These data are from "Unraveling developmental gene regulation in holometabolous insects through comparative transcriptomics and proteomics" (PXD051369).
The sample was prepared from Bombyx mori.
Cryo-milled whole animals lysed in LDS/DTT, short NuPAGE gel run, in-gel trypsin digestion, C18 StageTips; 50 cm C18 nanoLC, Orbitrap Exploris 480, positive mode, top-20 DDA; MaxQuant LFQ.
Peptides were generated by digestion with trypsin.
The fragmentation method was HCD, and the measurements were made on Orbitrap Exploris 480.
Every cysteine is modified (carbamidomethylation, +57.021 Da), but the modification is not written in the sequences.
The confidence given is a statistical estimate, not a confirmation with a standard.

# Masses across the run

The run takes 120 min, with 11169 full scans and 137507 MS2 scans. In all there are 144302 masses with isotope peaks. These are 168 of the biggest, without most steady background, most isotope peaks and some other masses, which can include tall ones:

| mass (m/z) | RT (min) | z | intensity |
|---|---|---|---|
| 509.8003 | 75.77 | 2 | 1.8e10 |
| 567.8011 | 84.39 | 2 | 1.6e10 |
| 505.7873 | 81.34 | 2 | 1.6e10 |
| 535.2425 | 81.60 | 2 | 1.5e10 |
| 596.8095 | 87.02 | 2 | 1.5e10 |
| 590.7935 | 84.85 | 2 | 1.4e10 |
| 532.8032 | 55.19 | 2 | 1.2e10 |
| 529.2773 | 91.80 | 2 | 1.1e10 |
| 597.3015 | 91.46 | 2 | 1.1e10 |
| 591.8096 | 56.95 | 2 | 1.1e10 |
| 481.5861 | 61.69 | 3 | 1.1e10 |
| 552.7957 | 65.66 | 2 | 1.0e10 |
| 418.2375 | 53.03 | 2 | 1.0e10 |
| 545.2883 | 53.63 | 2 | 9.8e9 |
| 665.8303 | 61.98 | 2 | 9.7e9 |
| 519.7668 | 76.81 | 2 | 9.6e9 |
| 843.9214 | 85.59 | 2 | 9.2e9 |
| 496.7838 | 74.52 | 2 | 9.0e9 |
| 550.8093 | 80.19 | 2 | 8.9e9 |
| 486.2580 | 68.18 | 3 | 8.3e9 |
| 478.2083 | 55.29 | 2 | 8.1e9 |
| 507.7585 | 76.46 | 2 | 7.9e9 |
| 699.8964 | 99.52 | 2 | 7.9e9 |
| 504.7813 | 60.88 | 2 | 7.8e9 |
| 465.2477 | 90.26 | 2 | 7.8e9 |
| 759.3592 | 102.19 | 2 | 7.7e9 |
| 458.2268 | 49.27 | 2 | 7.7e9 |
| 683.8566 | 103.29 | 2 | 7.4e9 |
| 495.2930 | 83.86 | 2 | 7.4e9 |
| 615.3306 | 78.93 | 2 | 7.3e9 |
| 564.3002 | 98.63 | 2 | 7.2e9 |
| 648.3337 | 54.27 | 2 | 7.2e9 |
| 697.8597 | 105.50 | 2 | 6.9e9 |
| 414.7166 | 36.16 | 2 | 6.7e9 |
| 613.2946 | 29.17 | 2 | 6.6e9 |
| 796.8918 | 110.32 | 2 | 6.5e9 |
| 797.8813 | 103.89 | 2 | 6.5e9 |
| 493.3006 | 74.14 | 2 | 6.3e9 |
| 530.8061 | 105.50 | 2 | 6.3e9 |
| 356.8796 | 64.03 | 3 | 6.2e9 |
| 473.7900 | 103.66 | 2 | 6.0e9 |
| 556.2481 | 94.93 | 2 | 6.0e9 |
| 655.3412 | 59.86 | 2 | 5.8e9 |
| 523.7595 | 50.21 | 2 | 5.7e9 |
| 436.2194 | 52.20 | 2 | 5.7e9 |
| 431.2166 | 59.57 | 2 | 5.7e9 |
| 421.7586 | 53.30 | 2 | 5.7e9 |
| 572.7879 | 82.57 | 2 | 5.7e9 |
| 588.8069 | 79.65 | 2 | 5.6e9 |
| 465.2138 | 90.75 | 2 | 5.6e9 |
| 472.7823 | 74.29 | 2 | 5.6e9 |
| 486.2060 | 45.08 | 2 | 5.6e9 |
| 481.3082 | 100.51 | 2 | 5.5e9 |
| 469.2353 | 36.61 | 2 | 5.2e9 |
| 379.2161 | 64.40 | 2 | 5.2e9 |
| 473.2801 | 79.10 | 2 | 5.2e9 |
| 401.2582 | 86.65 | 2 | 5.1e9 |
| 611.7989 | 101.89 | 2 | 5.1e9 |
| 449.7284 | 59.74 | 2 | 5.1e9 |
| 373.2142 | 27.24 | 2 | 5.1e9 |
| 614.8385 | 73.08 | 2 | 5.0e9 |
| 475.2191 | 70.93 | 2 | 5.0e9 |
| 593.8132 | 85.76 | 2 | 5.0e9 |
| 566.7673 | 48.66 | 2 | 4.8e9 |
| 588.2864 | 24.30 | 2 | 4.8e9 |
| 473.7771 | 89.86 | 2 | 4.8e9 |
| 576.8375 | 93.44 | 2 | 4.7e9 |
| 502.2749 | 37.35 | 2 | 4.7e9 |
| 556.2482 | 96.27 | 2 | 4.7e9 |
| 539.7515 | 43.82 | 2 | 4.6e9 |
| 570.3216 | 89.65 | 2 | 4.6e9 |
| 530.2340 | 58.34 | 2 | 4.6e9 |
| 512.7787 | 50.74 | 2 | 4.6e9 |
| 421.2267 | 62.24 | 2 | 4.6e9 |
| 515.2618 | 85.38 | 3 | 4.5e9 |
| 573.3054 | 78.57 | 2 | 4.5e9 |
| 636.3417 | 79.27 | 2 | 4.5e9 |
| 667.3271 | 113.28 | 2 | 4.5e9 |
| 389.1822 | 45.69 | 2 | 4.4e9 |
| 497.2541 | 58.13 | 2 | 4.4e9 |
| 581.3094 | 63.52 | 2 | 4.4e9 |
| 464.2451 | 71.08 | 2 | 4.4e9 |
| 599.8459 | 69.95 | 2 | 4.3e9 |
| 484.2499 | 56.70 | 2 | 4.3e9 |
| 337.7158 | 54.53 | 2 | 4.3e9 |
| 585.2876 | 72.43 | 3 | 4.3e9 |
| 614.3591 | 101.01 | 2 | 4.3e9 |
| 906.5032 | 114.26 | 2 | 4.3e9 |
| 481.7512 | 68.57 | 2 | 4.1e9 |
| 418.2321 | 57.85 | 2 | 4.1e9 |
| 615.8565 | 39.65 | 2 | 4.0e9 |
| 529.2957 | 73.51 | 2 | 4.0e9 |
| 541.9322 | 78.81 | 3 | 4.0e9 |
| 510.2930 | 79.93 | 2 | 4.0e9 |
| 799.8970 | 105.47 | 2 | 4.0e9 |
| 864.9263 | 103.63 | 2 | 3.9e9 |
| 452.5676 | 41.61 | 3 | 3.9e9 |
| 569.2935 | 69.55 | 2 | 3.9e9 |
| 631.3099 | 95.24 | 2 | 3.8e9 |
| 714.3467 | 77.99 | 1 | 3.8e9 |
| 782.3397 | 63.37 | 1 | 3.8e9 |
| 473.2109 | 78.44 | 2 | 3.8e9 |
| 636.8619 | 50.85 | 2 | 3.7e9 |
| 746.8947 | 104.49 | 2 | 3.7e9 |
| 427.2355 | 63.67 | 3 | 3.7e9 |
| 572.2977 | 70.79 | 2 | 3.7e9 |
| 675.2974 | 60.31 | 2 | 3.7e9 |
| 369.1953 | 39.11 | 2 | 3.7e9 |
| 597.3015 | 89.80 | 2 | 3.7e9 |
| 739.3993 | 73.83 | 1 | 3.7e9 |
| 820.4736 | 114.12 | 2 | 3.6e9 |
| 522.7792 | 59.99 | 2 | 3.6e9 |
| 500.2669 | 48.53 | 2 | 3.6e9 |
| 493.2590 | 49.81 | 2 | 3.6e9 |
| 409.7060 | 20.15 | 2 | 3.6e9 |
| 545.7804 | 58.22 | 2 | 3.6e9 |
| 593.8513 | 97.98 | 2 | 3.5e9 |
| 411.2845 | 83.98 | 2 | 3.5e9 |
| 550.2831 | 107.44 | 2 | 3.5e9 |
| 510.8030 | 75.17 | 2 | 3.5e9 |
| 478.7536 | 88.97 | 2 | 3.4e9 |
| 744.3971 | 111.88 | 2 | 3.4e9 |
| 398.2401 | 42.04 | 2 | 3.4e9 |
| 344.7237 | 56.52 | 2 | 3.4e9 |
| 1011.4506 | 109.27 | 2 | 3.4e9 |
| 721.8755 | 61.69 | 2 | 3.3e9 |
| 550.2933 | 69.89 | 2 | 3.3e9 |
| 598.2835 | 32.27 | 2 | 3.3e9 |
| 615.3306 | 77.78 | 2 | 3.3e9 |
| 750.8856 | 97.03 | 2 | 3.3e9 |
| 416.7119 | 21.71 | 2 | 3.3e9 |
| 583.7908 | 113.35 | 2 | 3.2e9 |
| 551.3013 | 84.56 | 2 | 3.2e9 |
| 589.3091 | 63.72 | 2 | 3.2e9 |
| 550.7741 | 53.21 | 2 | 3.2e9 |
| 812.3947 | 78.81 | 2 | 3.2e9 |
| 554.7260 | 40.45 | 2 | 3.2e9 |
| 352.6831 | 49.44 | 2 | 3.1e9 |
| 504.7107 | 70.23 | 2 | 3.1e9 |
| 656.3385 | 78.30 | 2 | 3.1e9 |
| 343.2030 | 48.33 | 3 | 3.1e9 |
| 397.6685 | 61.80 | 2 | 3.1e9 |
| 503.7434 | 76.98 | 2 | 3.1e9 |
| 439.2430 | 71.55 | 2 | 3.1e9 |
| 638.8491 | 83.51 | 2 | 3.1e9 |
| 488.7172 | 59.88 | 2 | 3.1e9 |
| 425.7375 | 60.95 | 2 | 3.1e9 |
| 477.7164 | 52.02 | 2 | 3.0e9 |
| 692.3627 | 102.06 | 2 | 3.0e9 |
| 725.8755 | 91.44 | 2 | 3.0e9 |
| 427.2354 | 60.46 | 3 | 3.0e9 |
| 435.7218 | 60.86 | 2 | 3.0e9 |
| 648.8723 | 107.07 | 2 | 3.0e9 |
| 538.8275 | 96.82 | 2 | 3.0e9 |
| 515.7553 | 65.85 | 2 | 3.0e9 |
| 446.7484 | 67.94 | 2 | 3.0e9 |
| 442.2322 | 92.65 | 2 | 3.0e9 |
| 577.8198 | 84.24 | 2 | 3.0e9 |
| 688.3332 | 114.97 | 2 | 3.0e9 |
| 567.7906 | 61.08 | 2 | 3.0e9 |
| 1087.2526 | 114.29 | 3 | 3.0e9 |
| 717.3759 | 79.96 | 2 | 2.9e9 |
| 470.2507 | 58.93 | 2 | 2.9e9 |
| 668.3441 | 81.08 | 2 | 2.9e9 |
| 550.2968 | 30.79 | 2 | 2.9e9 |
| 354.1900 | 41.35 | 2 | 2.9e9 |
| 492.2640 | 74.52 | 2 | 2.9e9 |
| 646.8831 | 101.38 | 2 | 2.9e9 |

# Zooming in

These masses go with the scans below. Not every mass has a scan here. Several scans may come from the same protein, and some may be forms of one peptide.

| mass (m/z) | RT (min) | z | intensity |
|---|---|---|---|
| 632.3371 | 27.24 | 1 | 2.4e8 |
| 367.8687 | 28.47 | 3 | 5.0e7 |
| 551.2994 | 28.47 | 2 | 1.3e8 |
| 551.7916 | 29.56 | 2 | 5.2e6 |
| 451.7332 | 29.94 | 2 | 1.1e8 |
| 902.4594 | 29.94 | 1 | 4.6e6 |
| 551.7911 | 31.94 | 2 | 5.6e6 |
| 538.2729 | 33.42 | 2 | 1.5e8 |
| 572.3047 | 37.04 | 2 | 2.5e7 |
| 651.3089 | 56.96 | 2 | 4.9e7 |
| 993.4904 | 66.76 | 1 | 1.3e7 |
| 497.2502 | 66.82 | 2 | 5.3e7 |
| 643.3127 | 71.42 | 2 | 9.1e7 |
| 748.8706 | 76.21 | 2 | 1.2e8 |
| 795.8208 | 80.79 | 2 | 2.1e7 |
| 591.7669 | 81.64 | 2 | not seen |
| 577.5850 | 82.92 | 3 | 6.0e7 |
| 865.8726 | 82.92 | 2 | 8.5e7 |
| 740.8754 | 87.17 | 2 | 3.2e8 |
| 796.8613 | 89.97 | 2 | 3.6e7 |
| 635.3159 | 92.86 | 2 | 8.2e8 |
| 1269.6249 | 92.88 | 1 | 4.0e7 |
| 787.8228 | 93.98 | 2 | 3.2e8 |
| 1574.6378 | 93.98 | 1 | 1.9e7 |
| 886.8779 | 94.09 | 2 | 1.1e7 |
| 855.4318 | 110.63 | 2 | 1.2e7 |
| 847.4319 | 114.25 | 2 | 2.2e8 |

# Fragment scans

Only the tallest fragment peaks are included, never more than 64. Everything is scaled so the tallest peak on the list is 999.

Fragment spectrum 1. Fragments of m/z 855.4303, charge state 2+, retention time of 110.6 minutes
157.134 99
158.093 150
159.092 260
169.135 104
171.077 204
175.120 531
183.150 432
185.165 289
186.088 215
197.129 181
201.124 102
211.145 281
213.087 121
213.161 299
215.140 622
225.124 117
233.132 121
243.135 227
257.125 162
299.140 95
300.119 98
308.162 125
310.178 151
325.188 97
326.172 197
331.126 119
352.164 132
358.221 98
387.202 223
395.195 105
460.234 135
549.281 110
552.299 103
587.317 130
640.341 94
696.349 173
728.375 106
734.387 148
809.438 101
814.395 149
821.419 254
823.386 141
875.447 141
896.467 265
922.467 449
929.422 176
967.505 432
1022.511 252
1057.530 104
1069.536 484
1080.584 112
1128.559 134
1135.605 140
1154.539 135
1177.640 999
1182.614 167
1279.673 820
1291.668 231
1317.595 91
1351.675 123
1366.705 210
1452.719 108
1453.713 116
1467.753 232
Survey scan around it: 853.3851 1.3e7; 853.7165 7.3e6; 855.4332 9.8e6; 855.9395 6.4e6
Leading candidate: ETSTNPIASIFAW[Oxidation]TR 0.70
Peak labels: y1-NH3 158.093; imm W 159.092; y1 175.120; b2-H2O 213.087; b3-H2O 300.119; NPI internal 325.188; y3-H2O 460.234; y4 549.281; y5 696.349; y6 809.438; b8 814.395; y7 896.467; y8 967.505; y9 1080.584; y10 1177.640

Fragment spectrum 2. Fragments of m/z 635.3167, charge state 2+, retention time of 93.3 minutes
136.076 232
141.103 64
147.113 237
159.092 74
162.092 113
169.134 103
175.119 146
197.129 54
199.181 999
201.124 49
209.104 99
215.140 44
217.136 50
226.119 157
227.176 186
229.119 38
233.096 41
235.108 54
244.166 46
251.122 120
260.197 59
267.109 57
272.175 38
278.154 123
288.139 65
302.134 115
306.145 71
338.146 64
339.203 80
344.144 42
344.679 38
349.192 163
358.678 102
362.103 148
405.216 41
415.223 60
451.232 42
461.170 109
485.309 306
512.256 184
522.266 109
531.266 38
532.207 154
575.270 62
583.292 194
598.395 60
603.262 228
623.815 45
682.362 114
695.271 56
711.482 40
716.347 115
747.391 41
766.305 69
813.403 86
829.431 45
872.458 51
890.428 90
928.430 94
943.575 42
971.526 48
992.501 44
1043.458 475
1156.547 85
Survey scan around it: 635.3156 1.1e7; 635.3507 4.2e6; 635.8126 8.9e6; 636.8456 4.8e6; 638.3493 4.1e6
Leading candidate: LIDDMVAYAMK 0.99
Peak labels: imm Y 136.076; y1 147.113; a2 199.181; ID-CO internal 201.124; b2 227.176; ID internal 229.119; AY internal 235.108; y2 278.154; AYA internal 306.145; IDD internal 344.144; y3 349.192; DDM internal 362.103; VAYA internal 405.216; DDMV internal 461.170; y4 512.256; y5 583.292; y6 682.362; y7 813.403; y8 928.430; y9 1043.458; y10 1156.547

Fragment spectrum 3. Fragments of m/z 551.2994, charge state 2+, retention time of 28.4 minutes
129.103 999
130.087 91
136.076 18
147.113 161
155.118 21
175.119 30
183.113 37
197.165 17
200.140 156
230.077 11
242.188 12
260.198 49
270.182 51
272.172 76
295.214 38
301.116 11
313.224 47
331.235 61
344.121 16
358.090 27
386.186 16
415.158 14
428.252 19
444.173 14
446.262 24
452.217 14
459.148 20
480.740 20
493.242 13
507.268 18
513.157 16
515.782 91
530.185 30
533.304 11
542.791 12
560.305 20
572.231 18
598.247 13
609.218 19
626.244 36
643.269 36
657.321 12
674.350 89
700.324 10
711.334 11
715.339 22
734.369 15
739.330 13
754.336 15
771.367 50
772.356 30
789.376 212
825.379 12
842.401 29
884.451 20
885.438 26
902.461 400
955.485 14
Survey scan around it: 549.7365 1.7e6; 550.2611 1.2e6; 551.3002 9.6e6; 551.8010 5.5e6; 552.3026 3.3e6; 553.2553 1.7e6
Leading candidate: AKLDNNDALK 0.99
Peak labels: y1-H2O 129.103; y1-NH3 130.087; y1 147.113; b2-NH3 183.113; b2 200.140; DN internal 230.077; y2-H2O 242.188; y2 260.198; b3-H2O 295.214; NDA internal 301.116; b3 313.224; y3 331.235; DNN internal 344.121; b7 2+ 386.186; NNDA internal 415.158; b4 428.252; y4 446.262; DNND internal 459.148; y9-NH3 2+ 507.268; y9 2+ 515.782; prec-NH3 2+ 542.791; y5 560.305; y6-NH3 657.321; y6 674.350; b7-NH3 754.336; b7 771.367; y7-NH3 772.356; y7 789.376; b8-NH3 825.379; b8 842.401; y8-H2O 884.451; y8-NH3 885.438; y8 902.461; b9 955.485

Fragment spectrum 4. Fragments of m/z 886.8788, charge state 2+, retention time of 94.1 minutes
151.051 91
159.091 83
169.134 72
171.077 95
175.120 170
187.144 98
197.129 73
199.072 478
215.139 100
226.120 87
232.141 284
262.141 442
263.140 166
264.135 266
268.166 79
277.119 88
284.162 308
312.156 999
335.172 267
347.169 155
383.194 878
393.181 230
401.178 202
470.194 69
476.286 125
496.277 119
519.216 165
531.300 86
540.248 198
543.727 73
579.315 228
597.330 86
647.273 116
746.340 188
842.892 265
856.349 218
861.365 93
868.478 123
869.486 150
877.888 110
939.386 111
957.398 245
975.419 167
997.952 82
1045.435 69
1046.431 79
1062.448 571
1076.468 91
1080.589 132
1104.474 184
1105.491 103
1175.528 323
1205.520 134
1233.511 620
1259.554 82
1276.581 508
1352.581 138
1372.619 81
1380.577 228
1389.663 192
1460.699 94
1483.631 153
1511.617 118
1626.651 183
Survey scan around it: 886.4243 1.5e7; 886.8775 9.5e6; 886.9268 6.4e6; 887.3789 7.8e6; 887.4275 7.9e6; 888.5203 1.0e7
Leading candidate: [Acetyl]-RSDYYETFEFMDK 0.30
Peak labels: y2 262.141; y3 393.181; b3 401.178; b7-H2O 2+ 470.194; y4 540.248; b8-H2O 2+ 543.727; b6 856.349; b7-H2O 939.386; b7 957.398; a8 1076.468; b8 1104.474; a9 1205.520; b9 1233.511; a10 1352.581; b10 1380.577; a11 1483.631; b11 1511.617; b12 1626.651

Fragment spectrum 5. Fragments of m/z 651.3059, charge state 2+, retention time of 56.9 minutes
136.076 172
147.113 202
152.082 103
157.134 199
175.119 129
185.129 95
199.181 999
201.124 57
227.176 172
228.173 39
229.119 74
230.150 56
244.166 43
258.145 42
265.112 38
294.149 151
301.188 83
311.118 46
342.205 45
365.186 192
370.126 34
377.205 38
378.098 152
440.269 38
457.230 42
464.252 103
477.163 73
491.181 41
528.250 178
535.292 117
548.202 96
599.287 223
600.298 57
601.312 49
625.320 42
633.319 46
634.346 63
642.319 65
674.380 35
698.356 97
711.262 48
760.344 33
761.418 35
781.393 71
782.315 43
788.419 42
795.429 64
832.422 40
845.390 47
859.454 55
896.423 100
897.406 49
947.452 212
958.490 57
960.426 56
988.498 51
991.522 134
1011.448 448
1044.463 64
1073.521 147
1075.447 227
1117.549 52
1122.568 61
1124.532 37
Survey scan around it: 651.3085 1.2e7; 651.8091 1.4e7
Compared with scan 2, the neutral mass is about 31.98 Da heavier. The peaks in common include that scan's b2 and y1. Shifted by that mass: scan 2's y7 to 845.390, y8 to 960.426, y9 to 1075.447.
Leading candidate: LIDDM[Oxidation]VAYAM[Oxidation]K 0.90
Peak labels: imm Y 136.076; y1 147.113; a2 199.181; ID-CO internal 201.124; b2 227.176; ID internal 229.119; y2-CH4SO 230.150; y2 294.149; y3-CH4SO 301.188; b3 342.205; y3 365.186; DDM[Oxidation] internal 378.098; b4 457.230; y4-CH4SO 464.252; DDM[Oxidation]V internal 477.163; IDDM[Oxidation] internal 491.181; y4 528.250; y5-CH4SO 535.292; y5 599.287; y6 698.356; y7-CH4SO 781.393; y7 845.390; y8-CH4SO 896.423; y8 960.426; y9-CH4SO 1011.448; y9 1075.447; y10-CH4SO 1124.532

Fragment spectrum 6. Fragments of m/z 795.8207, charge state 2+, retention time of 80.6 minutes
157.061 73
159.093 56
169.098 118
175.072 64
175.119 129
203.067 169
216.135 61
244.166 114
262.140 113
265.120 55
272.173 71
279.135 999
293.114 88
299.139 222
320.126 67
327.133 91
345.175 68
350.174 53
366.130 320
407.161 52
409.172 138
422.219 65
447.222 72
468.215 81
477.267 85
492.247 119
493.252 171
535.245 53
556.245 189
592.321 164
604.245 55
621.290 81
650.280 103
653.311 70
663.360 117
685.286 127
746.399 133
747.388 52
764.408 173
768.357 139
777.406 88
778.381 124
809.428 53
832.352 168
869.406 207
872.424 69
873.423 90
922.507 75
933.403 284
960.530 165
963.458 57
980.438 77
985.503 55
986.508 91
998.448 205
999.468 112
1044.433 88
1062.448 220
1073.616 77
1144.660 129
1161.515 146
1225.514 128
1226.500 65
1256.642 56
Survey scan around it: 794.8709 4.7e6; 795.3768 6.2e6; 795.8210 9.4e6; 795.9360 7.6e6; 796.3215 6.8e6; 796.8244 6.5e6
Leading candidate: SDYYETFEFM[Oxidation]DK 0.99
Peak labels: a2 175.072; b2 203.067; y2 262.140; y3-CH4SO 345.175; b3 366.130; y3 409.172; y4-CH4SO 492.247; y4 556.245; y5-CH4SO 621.290; y5 685.286; y6-CH4SO 768.357; y6 832.352; y7-CH4SO 869.406; y7 933.403; y8-CH4SO 998.448; y8-H2O 1044.433; y8 1062.448; y9-CH4SO 1161.515; y9 1225.514

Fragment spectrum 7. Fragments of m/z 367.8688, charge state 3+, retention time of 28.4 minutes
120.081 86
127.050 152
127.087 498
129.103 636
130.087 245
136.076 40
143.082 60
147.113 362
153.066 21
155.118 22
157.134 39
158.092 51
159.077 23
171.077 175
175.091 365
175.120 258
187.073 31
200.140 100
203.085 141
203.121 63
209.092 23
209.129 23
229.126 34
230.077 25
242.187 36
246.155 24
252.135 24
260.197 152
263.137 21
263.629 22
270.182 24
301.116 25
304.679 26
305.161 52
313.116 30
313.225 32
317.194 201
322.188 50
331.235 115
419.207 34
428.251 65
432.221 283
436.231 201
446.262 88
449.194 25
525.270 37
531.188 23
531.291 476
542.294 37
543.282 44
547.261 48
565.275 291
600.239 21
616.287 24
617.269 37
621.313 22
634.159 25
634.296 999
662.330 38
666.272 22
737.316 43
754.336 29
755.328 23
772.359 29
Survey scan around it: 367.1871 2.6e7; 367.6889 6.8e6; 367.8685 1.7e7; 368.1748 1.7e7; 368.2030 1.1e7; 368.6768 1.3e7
The same neutral mass as scan 3, in a different charge state and at about the same time. Recurring here: that scan's b2, b3, b4, y1, y2, y3 and y4.
Leading candidate: AKLDNNDALK 0.99
Peak labels: y1-H2O 129.103; y1-NH3 130.087; y1 147.113; b2 200.140; y2-H2O 242.187; y2 260.197; b5-NH3 2+ 263.137; b3 313.225; y3 331.235; b4 428.251; y4 446.262; b5-NH3 525.270; b5 542.294; y5-NH3 543.282; b7-NH3 754.336

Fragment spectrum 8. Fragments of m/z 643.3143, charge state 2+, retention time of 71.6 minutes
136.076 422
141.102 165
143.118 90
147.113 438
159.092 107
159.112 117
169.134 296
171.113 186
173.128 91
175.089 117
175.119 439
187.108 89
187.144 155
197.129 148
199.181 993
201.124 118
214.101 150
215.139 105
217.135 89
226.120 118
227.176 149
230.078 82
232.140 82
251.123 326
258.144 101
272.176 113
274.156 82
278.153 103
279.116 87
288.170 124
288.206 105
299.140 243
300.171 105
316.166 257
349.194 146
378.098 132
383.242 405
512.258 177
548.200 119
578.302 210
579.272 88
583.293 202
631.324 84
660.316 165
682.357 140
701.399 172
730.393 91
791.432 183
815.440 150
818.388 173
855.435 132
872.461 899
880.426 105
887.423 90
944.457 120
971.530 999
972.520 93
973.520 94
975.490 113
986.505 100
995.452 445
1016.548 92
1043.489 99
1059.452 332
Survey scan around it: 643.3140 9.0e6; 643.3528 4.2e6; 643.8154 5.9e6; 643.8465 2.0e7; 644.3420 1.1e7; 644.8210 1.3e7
Relative to scan 5, the neutral mass is about 15.98 Da lighter. Shared peaks include that scan's b2 and y1. Moved by the same mass: scan 5's y3 to 349.194, y4 to 512.258, y5 to 583.293, y6 to 682.357, y9 to 1059.452.
Leading candidate: LIDDM[Oxidation]VAYAMK 0.99
Peak labels: imm Y 136.076; y1 147.113; a2 199.181; b2 227.176; y2 278.153; y3 349.194; DDM[Oxidation] internal 378.098; y4 512.258; y5 583.293; y6 682.357; y8-CH4SO 880.426; y9-CH4SO 995.452; y9 1059.452

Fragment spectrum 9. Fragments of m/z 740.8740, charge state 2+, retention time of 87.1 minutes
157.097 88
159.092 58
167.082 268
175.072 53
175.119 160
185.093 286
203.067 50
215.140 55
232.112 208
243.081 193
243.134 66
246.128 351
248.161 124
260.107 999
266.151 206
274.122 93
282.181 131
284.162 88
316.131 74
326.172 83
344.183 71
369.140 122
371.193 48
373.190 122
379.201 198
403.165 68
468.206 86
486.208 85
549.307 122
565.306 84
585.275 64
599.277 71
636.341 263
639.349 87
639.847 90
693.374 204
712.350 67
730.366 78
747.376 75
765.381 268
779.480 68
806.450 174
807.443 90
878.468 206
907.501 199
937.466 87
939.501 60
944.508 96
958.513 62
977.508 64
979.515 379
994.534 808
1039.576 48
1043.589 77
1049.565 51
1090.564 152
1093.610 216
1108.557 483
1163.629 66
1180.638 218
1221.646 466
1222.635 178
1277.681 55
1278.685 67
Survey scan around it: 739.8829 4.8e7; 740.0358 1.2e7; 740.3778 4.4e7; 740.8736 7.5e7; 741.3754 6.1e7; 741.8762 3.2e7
Leading candidate: VCIETIESGIMTK 0.99
Peak labels: TI internal 215.140; a2 232.112; IE internal 243.134; CI-CO internal 246.128; y2 248.161; b2 260.107; CI internal 274.122; IET-H2O internal 326.172; IET internal 344.183; b3 373.190; y3 379.201; CIE internal 403.165; y5 549.307; b5-H2O 585.275; y6 636.341; y7-H2O 747.376; y7 765.381; y8 878.468; y9 979.515; y10 1108.557; y11 1221.646

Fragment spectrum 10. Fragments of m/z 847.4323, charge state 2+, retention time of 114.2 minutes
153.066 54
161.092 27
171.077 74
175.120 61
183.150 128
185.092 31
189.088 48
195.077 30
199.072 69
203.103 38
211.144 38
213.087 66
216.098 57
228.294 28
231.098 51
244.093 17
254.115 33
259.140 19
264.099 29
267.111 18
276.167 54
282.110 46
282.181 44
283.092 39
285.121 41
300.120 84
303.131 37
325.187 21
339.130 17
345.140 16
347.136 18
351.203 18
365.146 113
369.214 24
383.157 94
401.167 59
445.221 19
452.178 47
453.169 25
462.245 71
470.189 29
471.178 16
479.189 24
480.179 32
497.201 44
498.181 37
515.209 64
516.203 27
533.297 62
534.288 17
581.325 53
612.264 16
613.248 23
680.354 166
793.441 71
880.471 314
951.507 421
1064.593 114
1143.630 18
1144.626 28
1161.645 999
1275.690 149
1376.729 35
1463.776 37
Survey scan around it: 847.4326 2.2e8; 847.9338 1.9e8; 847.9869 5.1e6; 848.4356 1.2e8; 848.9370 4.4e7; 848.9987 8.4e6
Leading candidate: ETSTNPIASIFAWTR 0.99
Peak labels: TS-CO internal 161.092; TS-H2O internal 171.077; y1 175.120; PI-CO internal 183.150; TS internal 189.088; a2 203.103; PI internal 211.144; b2-H2O 213.087; TN internal 216.098; b2 231.098; y2-NH3 259.140; y2 276.167; PIA internal 282.181; STN-H2O internal 285.121; b3-H2O 300.120; STN internal 303.131; NPI internal 325.187; PIAS internal 369.214; b4-H2O 401.167; y3-NH3 445.221; y3 462.245; b5-H2O 515.209; y10 2+ 581.325; b6-H2O 612.264; b6-NH3 613.248; y5 680.354; y6 793.441; y7 880.471; y8 951.507; y9 1064.593; y10-H2O 1143.630; y10-NH3 1144.626; y10 1161.645; y11 1275.690; y12 1376.729; y13 1463.776

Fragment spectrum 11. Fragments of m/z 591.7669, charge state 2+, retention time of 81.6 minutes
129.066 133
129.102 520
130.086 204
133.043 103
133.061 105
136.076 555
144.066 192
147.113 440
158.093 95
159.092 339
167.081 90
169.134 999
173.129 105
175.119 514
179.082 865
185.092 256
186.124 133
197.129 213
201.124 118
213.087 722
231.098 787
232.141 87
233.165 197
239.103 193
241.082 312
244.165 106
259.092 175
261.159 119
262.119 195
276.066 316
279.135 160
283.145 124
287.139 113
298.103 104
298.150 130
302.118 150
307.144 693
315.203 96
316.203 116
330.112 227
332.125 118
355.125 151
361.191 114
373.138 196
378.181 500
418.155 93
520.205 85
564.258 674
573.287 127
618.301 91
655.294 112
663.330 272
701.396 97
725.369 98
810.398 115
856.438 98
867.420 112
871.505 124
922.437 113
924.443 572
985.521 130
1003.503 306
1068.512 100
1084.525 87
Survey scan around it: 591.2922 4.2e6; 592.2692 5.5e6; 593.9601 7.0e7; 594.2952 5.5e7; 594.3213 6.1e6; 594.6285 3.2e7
Leading candidate: [Acetyl]-SEGGFVWACK 0.80
Peak labels: y1-H2O 129.102; y1-NH3 130.086; imm C(cam) 133.043; y1 147.113; imm W 159.092; a2 231.098; b2-H2O 241.082; b2 259.092; GGF internal 262.119; b3-H2O 298.103; y2 307.144; b4-H2O 355.125; b4 373.138; y3 378.181; WAC internal 418.155; b5 520.205; y4 564.258; y5 663.330; y6 810.398; y7 867.420; y8 924.443

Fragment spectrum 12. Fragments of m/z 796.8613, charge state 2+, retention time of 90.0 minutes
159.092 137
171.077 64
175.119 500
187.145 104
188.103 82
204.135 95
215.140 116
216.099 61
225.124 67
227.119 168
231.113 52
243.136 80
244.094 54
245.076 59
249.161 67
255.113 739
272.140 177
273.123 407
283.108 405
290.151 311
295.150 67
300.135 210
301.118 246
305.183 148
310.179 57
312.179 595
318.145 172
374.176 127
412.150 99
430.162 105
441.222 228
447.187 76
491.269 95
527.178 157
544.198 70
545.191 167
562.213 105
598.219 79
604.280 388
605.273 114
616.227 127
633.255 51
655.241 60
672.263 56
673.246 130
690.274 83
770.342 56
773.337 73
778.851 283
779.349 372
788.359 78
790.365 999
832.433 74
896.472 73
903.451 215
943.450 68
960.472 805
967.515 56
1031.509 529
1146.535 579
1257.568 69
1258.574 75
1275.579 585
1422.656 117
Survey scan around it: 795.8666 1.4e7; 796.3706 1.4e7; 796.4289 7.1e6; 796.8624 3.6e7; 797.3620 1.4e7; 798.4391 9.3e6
Leading candidate: [Acetyl]-QFEDAGIWYEHR 0.35
Peak labels: imm W 159.092; b1 171.077; y1 175.119; DAG internal 244.094; ED internal 245.076; a2 290.151; y2-NH3 295.150; b2-H2O 300.135; b2-NH3 301.118; y2 312.179; b2 318.145; b3-NH3 430.162; y3 441.222; b3 447.187; b4-NH3 545.191; b4 562.213; y4 604.280; b5-NH3 616.227; b5 633.255; b6-H2O 672.263; b6-NH3 673.246; b6 690.274; y5-NH3 773.337; y5 790.365; y6 903.451; y7-NH3 943.450; y7 960.472; y8 1031.509; y9 1146.535; y10-H2O 1257.568; y10-H2O iso1 1258.574; y10 1275.579; y11 1422.656

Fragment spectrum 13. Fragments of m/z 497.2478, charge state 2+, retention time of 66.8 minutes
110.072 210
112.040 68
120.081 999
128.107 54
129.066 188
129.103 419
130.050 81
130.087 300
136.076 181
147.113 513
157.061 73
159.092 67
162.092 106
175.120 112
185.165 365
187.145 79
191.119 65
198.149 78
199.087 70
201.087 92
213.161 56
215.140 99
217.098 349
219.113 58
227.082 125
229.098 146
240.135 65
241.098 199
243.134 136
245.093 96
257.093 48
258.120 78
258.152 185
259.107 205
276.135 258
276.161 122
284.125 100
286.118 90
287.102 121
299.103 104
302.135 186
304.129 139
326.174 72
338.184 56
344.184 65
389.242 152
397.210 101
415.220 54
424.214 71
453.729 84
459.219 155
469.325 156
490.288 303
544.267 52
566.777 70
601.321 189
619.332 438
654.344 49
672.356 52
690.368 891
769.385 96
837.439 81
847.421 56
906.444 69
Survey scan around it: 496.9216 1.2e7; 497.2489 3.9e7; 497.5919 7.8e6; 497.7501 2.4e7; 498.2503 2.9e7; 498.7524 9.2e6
Leading candidate: [Acetyl]-NFAETLEK 0.80
Peak labels: imm F 120.081; a1 129.066; y1-H2O 129.103; y1-NH3 130.087; y1 147.113; b1 157.061; TL-CO internal 187.145; FA-CO internal 191.119; AE internal 201.087; TL internal 215.140; FA internal 219.113; LE internal 243.134; a2 276.135; AET-H2O internal 284.125; b2-H2O 286.118; b2-NH3 287.102; AET internal 302.135; b2 304.129; ETL-H2O internal 326.174; ETL internal 344.184; y3 389.242; AETL internal 415.220; y4 490.288; y5-H2O 601.321; y5 619.332; y6-H2O 672.356; y6 690.368; y7 837.439

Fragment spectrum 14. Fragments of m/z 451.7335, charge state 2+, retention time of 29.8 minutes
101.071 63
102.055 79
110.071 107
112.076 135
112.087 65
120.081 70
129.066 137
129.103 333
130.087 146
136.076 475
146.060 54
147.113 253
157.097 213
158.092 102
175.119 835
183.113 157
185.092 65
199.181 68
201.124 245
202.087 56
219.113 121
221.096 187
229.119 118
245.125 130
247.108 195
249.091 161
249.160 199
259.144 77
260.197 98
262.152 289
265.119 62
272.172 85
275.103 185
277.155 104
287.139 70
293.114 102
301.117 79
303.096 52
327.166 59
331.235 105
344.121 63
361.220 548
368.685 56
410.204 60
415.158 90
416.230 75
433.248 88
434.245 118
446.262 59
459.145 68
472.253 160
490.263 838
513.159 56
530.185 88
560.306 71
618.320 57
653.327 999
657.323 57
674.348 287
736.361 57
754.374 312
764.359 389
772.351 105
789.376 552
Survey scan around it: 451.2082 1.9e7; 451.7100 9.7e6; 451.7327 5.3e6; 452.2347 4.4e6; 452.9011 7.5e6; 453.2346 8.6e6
Relative to scan 3, this peptide measures about 199.13 Da lighter. Recurring here: that scan's y1, y2, y3, y4, y5, y6 and y7. Shifted by that mass: that scan's b4 to 229.119 (b2 here).
Leading candidate: LDNNDALK 0.99
Peak labels: y1-H2O 129.103; y1-NH3 130.087; y1 147.113; a2 201.124; b2 229.119; y2 260.197; y3 331.235; y4 446.262; y5 560.306; y6-NH3 657.323; y6 674.348; y7-NH3 772.351; y7 789.376

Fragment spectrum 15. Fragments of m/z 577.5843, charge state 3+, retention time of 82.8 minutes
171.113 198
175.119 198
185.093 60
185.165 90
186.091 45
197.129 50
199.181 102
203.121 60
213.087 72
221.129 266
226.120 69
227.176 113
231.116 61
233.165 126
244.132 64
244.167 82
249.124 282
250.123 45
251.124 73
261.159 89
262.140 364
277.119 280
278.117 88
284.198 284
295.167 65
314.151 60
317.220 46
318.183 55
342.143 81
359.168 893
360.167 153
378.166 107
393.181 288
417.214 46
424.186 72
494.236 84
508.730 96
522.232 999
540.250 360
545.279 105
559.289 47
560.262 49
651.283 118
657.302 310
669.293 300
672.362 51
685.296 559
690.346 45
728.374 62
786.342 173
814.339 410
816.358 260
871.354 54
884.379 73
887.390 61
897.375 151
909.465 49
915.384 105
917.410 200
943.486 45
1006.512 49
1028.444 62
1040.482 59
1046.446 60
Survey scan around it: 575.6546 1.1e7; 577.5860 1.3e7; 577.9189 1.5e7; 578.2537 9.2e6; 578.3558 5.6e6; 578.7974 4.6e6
Leading candidate: RSDYYETFEFMDK 0.99
Peak labels: TF-CO internal 221.129; y2-H2O 244.132; TF internal 249.124; y2 262.140; FE internal 277.119; b3-NH3 342.143; b3 359.168; ETF internal 378.166; y3 393.181; FEF internal 424.186; a4 494.236; b4 522.232; y4 540.250; y5-H2O 651.283; a5 657.302; y5 669.293; b5 685.296; a6 786.342; b6 814.339; y6 816.358; a7 887.390; b7-H2O 897.375; b7 915.384; y7 917.410; y8-H2O 1028.444; y8 1046.446

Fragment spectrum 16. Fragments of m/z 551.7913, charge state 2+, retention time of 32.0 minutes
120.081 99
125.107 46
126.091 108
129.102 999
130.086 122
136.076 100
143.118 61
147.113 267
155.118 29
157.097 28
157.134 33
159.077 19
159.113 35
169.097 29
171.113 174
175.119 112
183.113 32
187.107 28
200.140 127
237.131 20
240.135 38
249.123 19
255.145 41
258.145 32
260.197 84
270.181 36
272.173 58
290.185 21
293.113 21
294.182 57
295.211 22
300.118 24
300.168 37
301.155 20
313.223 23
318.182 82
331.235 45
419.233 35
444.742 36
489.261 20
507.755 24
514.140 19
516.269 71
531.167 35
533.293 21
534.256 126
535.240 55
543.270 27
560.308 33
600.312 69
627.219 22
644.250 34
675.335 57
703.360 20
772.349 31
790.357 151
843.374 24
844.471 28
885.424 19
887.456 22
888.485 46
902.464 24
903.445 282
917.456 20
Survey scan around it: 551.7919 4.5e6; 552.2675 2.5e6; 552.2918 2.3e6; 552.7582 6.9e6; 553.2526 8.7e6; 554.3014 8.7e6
Compared with scan 7, the neutral mass is about 0.98 Da heavier. Recurring here: that scan's b2, b3, y1, y2 and y3.
Leading candidate: AKLDN[Deamidated]NDALK 0.95
Peak labels: y1-H2O 129.102; y1-NH3 130.086; y1 147.113; b2-NH3 183.113; b2 200.140; y2 260.197; b3-H2O 295.211; b3 313.223; y3 331.235; y9-NH3 2+ 507.755; y9 2+ 516.269; y5 560.308; y6 675.335; b7 772.349; y7 790.357; b8 843.374; y8-H2O 885.424; y8 903.445

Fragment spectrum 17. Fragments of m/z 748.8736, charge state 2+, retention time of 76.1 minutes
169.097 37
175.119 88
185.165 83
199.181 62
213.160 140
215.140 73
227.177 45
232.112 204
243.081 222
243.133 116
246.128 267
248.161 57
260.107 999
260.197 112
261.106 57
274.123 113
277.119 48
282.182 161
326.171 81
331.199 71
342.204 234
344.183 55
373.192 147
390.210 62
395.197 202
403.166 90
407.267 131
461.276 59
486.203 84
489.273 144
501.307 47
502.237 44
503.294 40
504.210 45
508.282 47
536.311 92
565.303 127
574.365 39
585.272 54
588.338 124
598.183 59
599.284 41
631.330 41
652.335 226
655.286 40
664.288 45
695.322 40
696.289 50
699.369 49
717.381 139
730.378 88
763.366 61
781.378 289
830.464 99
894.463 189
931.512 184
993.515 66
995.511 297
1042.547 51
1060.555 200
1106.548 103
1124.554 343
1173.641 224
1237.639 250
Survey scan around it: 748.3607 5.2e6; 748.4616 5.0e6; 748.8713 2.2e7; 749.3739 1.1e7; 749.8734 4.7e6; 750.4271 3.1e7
Relative to scan 9, this peptide measures about 16.00 Da heavier. Recurring here: that scan's b2, b3 and y2. Moved by the same mass: that scan's y3 to 395.197, y5 to 565.303, y6 to 652.335, y7 to 781.378, y8 to 894.463.
Leading candidate: VCIETIESGIM[Oxidation]TK 0.99
Peak labels: TI internal 215.140; a2 232.112; IE internal 243.133; CI-CO internal 246.128; y2 248.161; b2 260.107; CI internal 274.123; IET-H2O internal 326.171; y3-CH4SO 331.199; IET internal 344.183; b3 373.192; y3 395.197; CIE internal 403.166; y5-CH4SO 501.307; b4 502.237; CIET internal 504.210; y4 508.282; y5 565.303; b5-H2O 585.272; y6-CH4SO 588.338; y6 652.335; y7-CH4SO 717.381; y7-H2O 763.366; y7 781.378; y8-CH4SO 830.464; y8 894.463; y9-CH4SO 931.512; y9 995.511; y10-CH4SO 1060.555; y10-H2O 1106.548; y10 1124.554; y11-CH4SO 1173.641; y11 1237.639

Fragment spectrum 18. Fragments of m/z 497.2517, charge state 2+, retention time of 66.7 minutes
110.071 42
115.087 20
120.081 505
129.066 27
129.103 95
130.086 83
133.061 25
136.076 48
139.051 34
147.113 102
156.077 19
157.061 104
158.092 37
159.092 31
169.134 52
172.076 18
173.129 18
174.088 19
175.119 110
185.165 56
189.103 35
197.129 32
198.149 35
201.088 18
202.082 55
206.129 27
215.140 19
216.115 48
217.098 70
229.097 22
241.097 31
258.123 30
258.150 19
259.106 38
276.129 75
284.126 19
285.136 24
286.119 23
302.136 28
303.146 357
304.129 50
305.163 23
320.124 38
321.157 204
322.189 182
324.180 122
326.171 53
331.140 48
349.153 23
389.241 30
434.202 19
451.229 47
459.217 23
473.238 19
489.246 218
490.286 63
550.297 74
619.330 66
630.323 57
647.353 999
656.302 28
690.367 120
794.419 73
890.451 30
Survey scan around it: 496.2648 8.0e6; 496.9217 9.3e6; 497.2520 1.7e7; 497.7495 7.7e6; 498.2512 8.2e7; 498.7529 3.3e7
Leading candidate: [Acetyl]-NFAETLEK 0.90
Peak labels: imm F 120.081; a1 129.066; y1-H2O 129.103; y1-NH3 130.086; y1 147.113; b1 157.061; AET-H2O internal 284.126; b2-H2O 286.119; AET internal 302.136; b2 304.129; y3 389.241; y4 490.286; y5 619.330; y6 690.367

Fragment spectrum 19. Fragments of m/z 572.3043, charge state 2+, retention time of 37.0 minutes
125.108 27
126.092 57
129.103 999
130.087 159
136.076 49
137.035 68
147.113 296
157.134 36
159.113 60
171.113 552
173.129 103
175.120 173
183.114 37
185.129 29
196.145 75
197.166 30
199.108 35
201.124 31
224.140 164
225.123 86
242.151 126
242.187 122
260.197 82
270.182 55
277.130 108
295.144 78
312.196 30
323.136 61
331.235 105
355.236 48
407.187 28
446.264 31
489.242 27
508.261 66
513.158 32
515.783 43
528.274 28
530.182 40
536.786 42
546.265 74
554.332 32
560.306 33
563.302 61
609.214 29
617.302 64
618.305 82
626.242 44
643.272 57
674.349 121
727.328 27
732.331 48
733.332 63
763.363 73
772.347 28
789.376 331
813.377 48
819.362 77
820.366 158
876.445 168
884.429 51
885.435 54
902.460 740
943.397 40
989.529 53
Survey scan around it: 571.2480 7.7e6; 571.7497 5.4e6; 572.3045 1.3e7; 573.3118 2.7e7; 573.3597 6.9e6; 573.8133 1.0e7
Relative to scan 7, this peptide measures about 42.01 Da heavier. Shared peaks include that scan's y1, y2, y3 and y4. Shifted by that mass: that scan's b2 to 242.151, b3 to 355.236.
Leading candidate: [Acetyl]-AKLDNNDALK 0.85
Peak labels: y1-H2O 129.103; y1-NH3 130.087; y1 147.113; b2-H2O 224.140; b2-NH3 225.123; b2 242.151; y2-H2O 242.187; y2 260.197; y3 331.235; b3 355.236; y4 446.264; y9 2+ 515.783; y5 560.306; prec-H2O 2+ 563.302; y6 674.349; y7-NH3 772.347; y7 789.376; b7 813.377; y8-NH3 885.435; y8 902.460

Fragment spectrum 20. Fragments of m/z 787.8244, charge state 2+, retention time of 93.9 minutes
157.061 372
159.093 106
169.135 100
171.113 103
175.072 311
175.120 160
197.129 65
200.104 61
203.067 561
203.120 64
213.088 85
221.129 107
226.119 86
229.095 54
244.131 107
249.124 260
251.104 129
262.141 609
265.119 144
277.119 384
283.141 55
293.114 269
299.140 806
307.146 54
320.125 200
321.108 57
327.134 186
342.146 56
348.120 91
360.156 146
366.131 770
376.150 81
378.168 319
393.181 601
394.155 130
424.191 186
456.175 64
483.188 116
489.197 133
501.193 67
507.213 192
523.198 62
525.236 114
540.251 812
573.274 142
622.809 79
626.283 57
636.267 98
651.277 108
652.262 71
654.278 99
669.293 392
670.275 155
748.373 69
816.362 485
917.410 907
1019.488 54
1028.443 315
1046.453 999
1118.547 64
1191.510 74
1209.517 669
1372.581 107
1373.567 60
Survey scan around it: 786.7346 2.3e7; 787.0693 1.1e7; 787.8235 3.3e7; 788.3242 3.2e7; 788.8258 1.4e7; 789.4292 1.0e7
Against scan 6, the neutral mass is about 15.99 Da lighter. Recurring here: that scan's b2, b3 and y2. Shifted by that mass: scan 6's y3 to 393.181, y4 to 540.251, y5 to 669.293, y6 to 816.362, y7 to 917.410.
Leading candidate: SDYYETFEFMDK 0.99
Peak labels: a2 175.072; b2 203.067; TF-CO internal 221.129; y2-H2O 244.131; TF internal 249.124; y2 262.141; YE-CO internal 265.119; FE internal 277.119; YE internal 293.114; YY-CO internal 299.140; YY internal 327.134; b3-H2O 348.120; ETF-H2O internal 360.156; b3 366.131; ETF internal 378.168; y3 393.181; FEF internal 424.191; YYE internal 456.175; ETFE internal 507.213; TFEF internal 525.236; y4 540.251; y5-H2O 651.277; y5-NH3 652.262; y5 669.293; y6 816.362; y7 917.410; y8-H2O 1028.443; y8 1046.453; y9-H2O 1191.510; y9 1209.517; y10 1372.581

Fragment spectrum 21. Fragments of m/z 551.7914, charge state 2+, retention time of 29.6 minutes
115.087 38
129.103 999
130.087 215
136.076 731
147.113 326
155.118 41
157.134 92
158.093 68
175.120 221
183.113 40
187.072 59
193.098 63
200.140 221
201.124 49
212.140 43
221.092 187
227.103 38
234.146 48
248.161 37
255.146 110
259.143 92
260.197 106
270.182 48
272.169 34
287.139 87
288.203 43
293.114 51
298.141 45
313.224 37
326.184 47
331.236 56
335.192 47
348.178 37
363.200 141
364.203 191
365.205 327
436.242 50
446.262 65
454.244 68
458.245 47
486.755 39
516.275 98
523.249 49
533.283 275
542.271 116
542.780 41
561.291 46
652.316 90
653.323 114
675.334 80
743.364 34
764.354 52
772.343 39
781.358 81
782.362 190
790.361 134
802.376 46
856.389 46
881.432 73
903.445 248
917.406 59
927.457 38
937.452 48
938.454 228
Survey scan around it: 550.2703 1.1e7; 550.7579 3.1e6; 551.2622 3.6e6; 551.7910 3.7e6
The same precursor as scan 16, but 2 min earlier. A modification may sit on another residue here, which would move the fragments between the two sites. Shared peaks include that scan's b7, y1, y2, y3, y6, y7, y8 and y9 2+.
Leading candidate: AKLDNN[Deamidated]DALK 0.90; or AKLDN[Deamidated]NDALK 0.05
Peak labels under the best match: y1-H2O 129.103; y1-NH3 130.087; y1 147.113; b2-NH3 183.113; b2 200.140; y2 260.197; b3 313.224; y3 331.236; y4 446.262; y9 2+ 516.275; y5 561.291; y6 675.334; b7 772.343; y7 790.361; y8 903.445; b9-H2O 938.454

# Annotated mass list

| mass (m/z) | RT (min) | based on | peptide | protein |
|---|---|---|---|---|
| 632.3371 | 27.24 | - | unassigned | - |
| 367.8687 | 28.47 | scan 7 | AKLDNNDALK | Isocitrate dehydrogenase [NADP] (Q2F681) |
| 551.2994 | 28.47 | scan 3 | AKLDNNDALK | Isocitrate dehydrogenase [NADP] (Q2F681) |
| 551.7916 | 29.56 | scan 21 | AKLDNN[Deamidated]DALK (site uncertain) | Isocitrate dehydrogenase [NADP] (Q2F681) |
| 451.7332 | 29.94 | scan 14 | LDNNDALK | Isocitrate dehydrogenase [NADP] (Q2F681) |
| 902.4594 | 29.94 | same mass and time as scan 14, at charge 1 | LDNNDALK | Isocitrate dehydrogenase [NADP] (Q2F681) |
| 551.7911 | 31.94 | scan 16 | AKLDN[Deamidated]NDALK | Isocitrate dehydrogenase [NADP] (Q2F681) |
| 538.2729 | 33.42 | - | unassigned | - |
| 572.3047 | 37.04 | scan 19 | [Acetyl]-AKLDNNDALK | Isocitrate dehydrogenase [NADP] (Q2F681) |
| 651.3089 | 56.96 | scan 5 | LIDDM[Oxidation]VAYAM[Oxidation]K | Isocitrate dehydrogenase [NADP] (Q2F681) |
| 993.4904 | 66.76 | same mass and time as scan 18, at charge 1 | [Acetyl]-NFAETLEK | Isocitrate dehydrogenase [NADP] (Q2F681) |
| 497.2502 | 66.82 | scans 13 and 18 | [Acetyl]-NFAETLEK | Isocitrate dehydrogenase [NADP] (Q2F681) |
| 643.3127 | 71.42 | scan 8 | LIDDM[Oxidation]VAYAMK | Isocitrate dehydrogenase [NADP] (Q2F681) |
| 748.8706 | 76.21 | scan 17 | VCIETIESGIM[Oxidation]TK | Isocitrate dehydrogenase [NADP] (Q2F681) |
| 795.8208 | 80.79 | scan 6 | SDYYETFEFM[Oxidation]DK | Isocitrate dehydrogenase [NADP] (Q2F681) |
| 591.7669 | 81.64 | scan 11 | [Acetyl]-SEGGFVWACK (uncertain) | Isocitrate dehydrogenase [NADP] (Q2F681), if the peptide is right |
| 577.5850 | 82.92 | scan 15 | RSDYYETFEFMDK | Isocitrate dehydrogenase [NADP] (Q2F681) |
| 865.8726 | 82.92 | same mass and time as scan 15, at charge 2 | RSDYYETFEFMDK | Isocitrate dehydrogenase [NADP] (Q2F681) |
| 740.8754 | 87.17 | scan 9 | VCIETIESGIMTK | Isocitrate dehydrogenase [NADP] (Q2F681) |
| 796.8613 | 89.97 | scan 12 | [Acetyl]-QFEDAGIWYEHR (only a guess) | Isocitrate dehydrogenase [NADP] (Q2F681), if the peptide is right |
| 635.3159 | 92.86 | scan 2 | LIDDMVAYAMK | Isocitrate dehydrogenase [NADP] (Q2F681) |
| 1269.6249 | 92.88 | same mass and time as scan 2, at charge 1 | LIDDMVAYAMK | Isocitrate dehydrogenase [NADP] (Q2F681) |
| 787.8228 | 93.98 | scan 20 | SDYYETFEFMDK | Isocitrate dehydrogenase [NADP] (Q2F681) |
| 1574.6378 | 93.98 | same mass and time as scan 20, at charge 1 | SDYYETFEFMDK | Isocitrate dehydrogenase [NADP] (Q2F681) |
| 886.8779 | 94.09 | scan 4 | [Acetyl]-RSDYYETFEFMDK (only a guess) | Isocitrate dehydrogenase [NADP] (Q2F681), if the peptide is right |
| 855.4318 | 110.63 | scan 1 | ETSTNPIASIFAW[Oxidation]TR (uncertain) | Isocitrate dehydrogenase [NADP] (Q2F681), if the peptide is right |
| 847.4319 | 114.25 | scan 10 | ETSTNPIASIFAWTR | Isocitrate dehydrogenase [NADP] (Q2F681) |

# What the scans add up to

- Scans 2, 3, 5, 6, 7, 8, 9, 10, 14, 15, 16, 17, 18, 19, 20 and 21: 8 peptides of Isocitrate dehydrogenase [NADP] (692823, Q2F681). These scans cover residues 247-257, 321-335, 341-371 and 385-397 of its 408 residues. Scans 1, 4, 11, 12 and 13 may belong here too.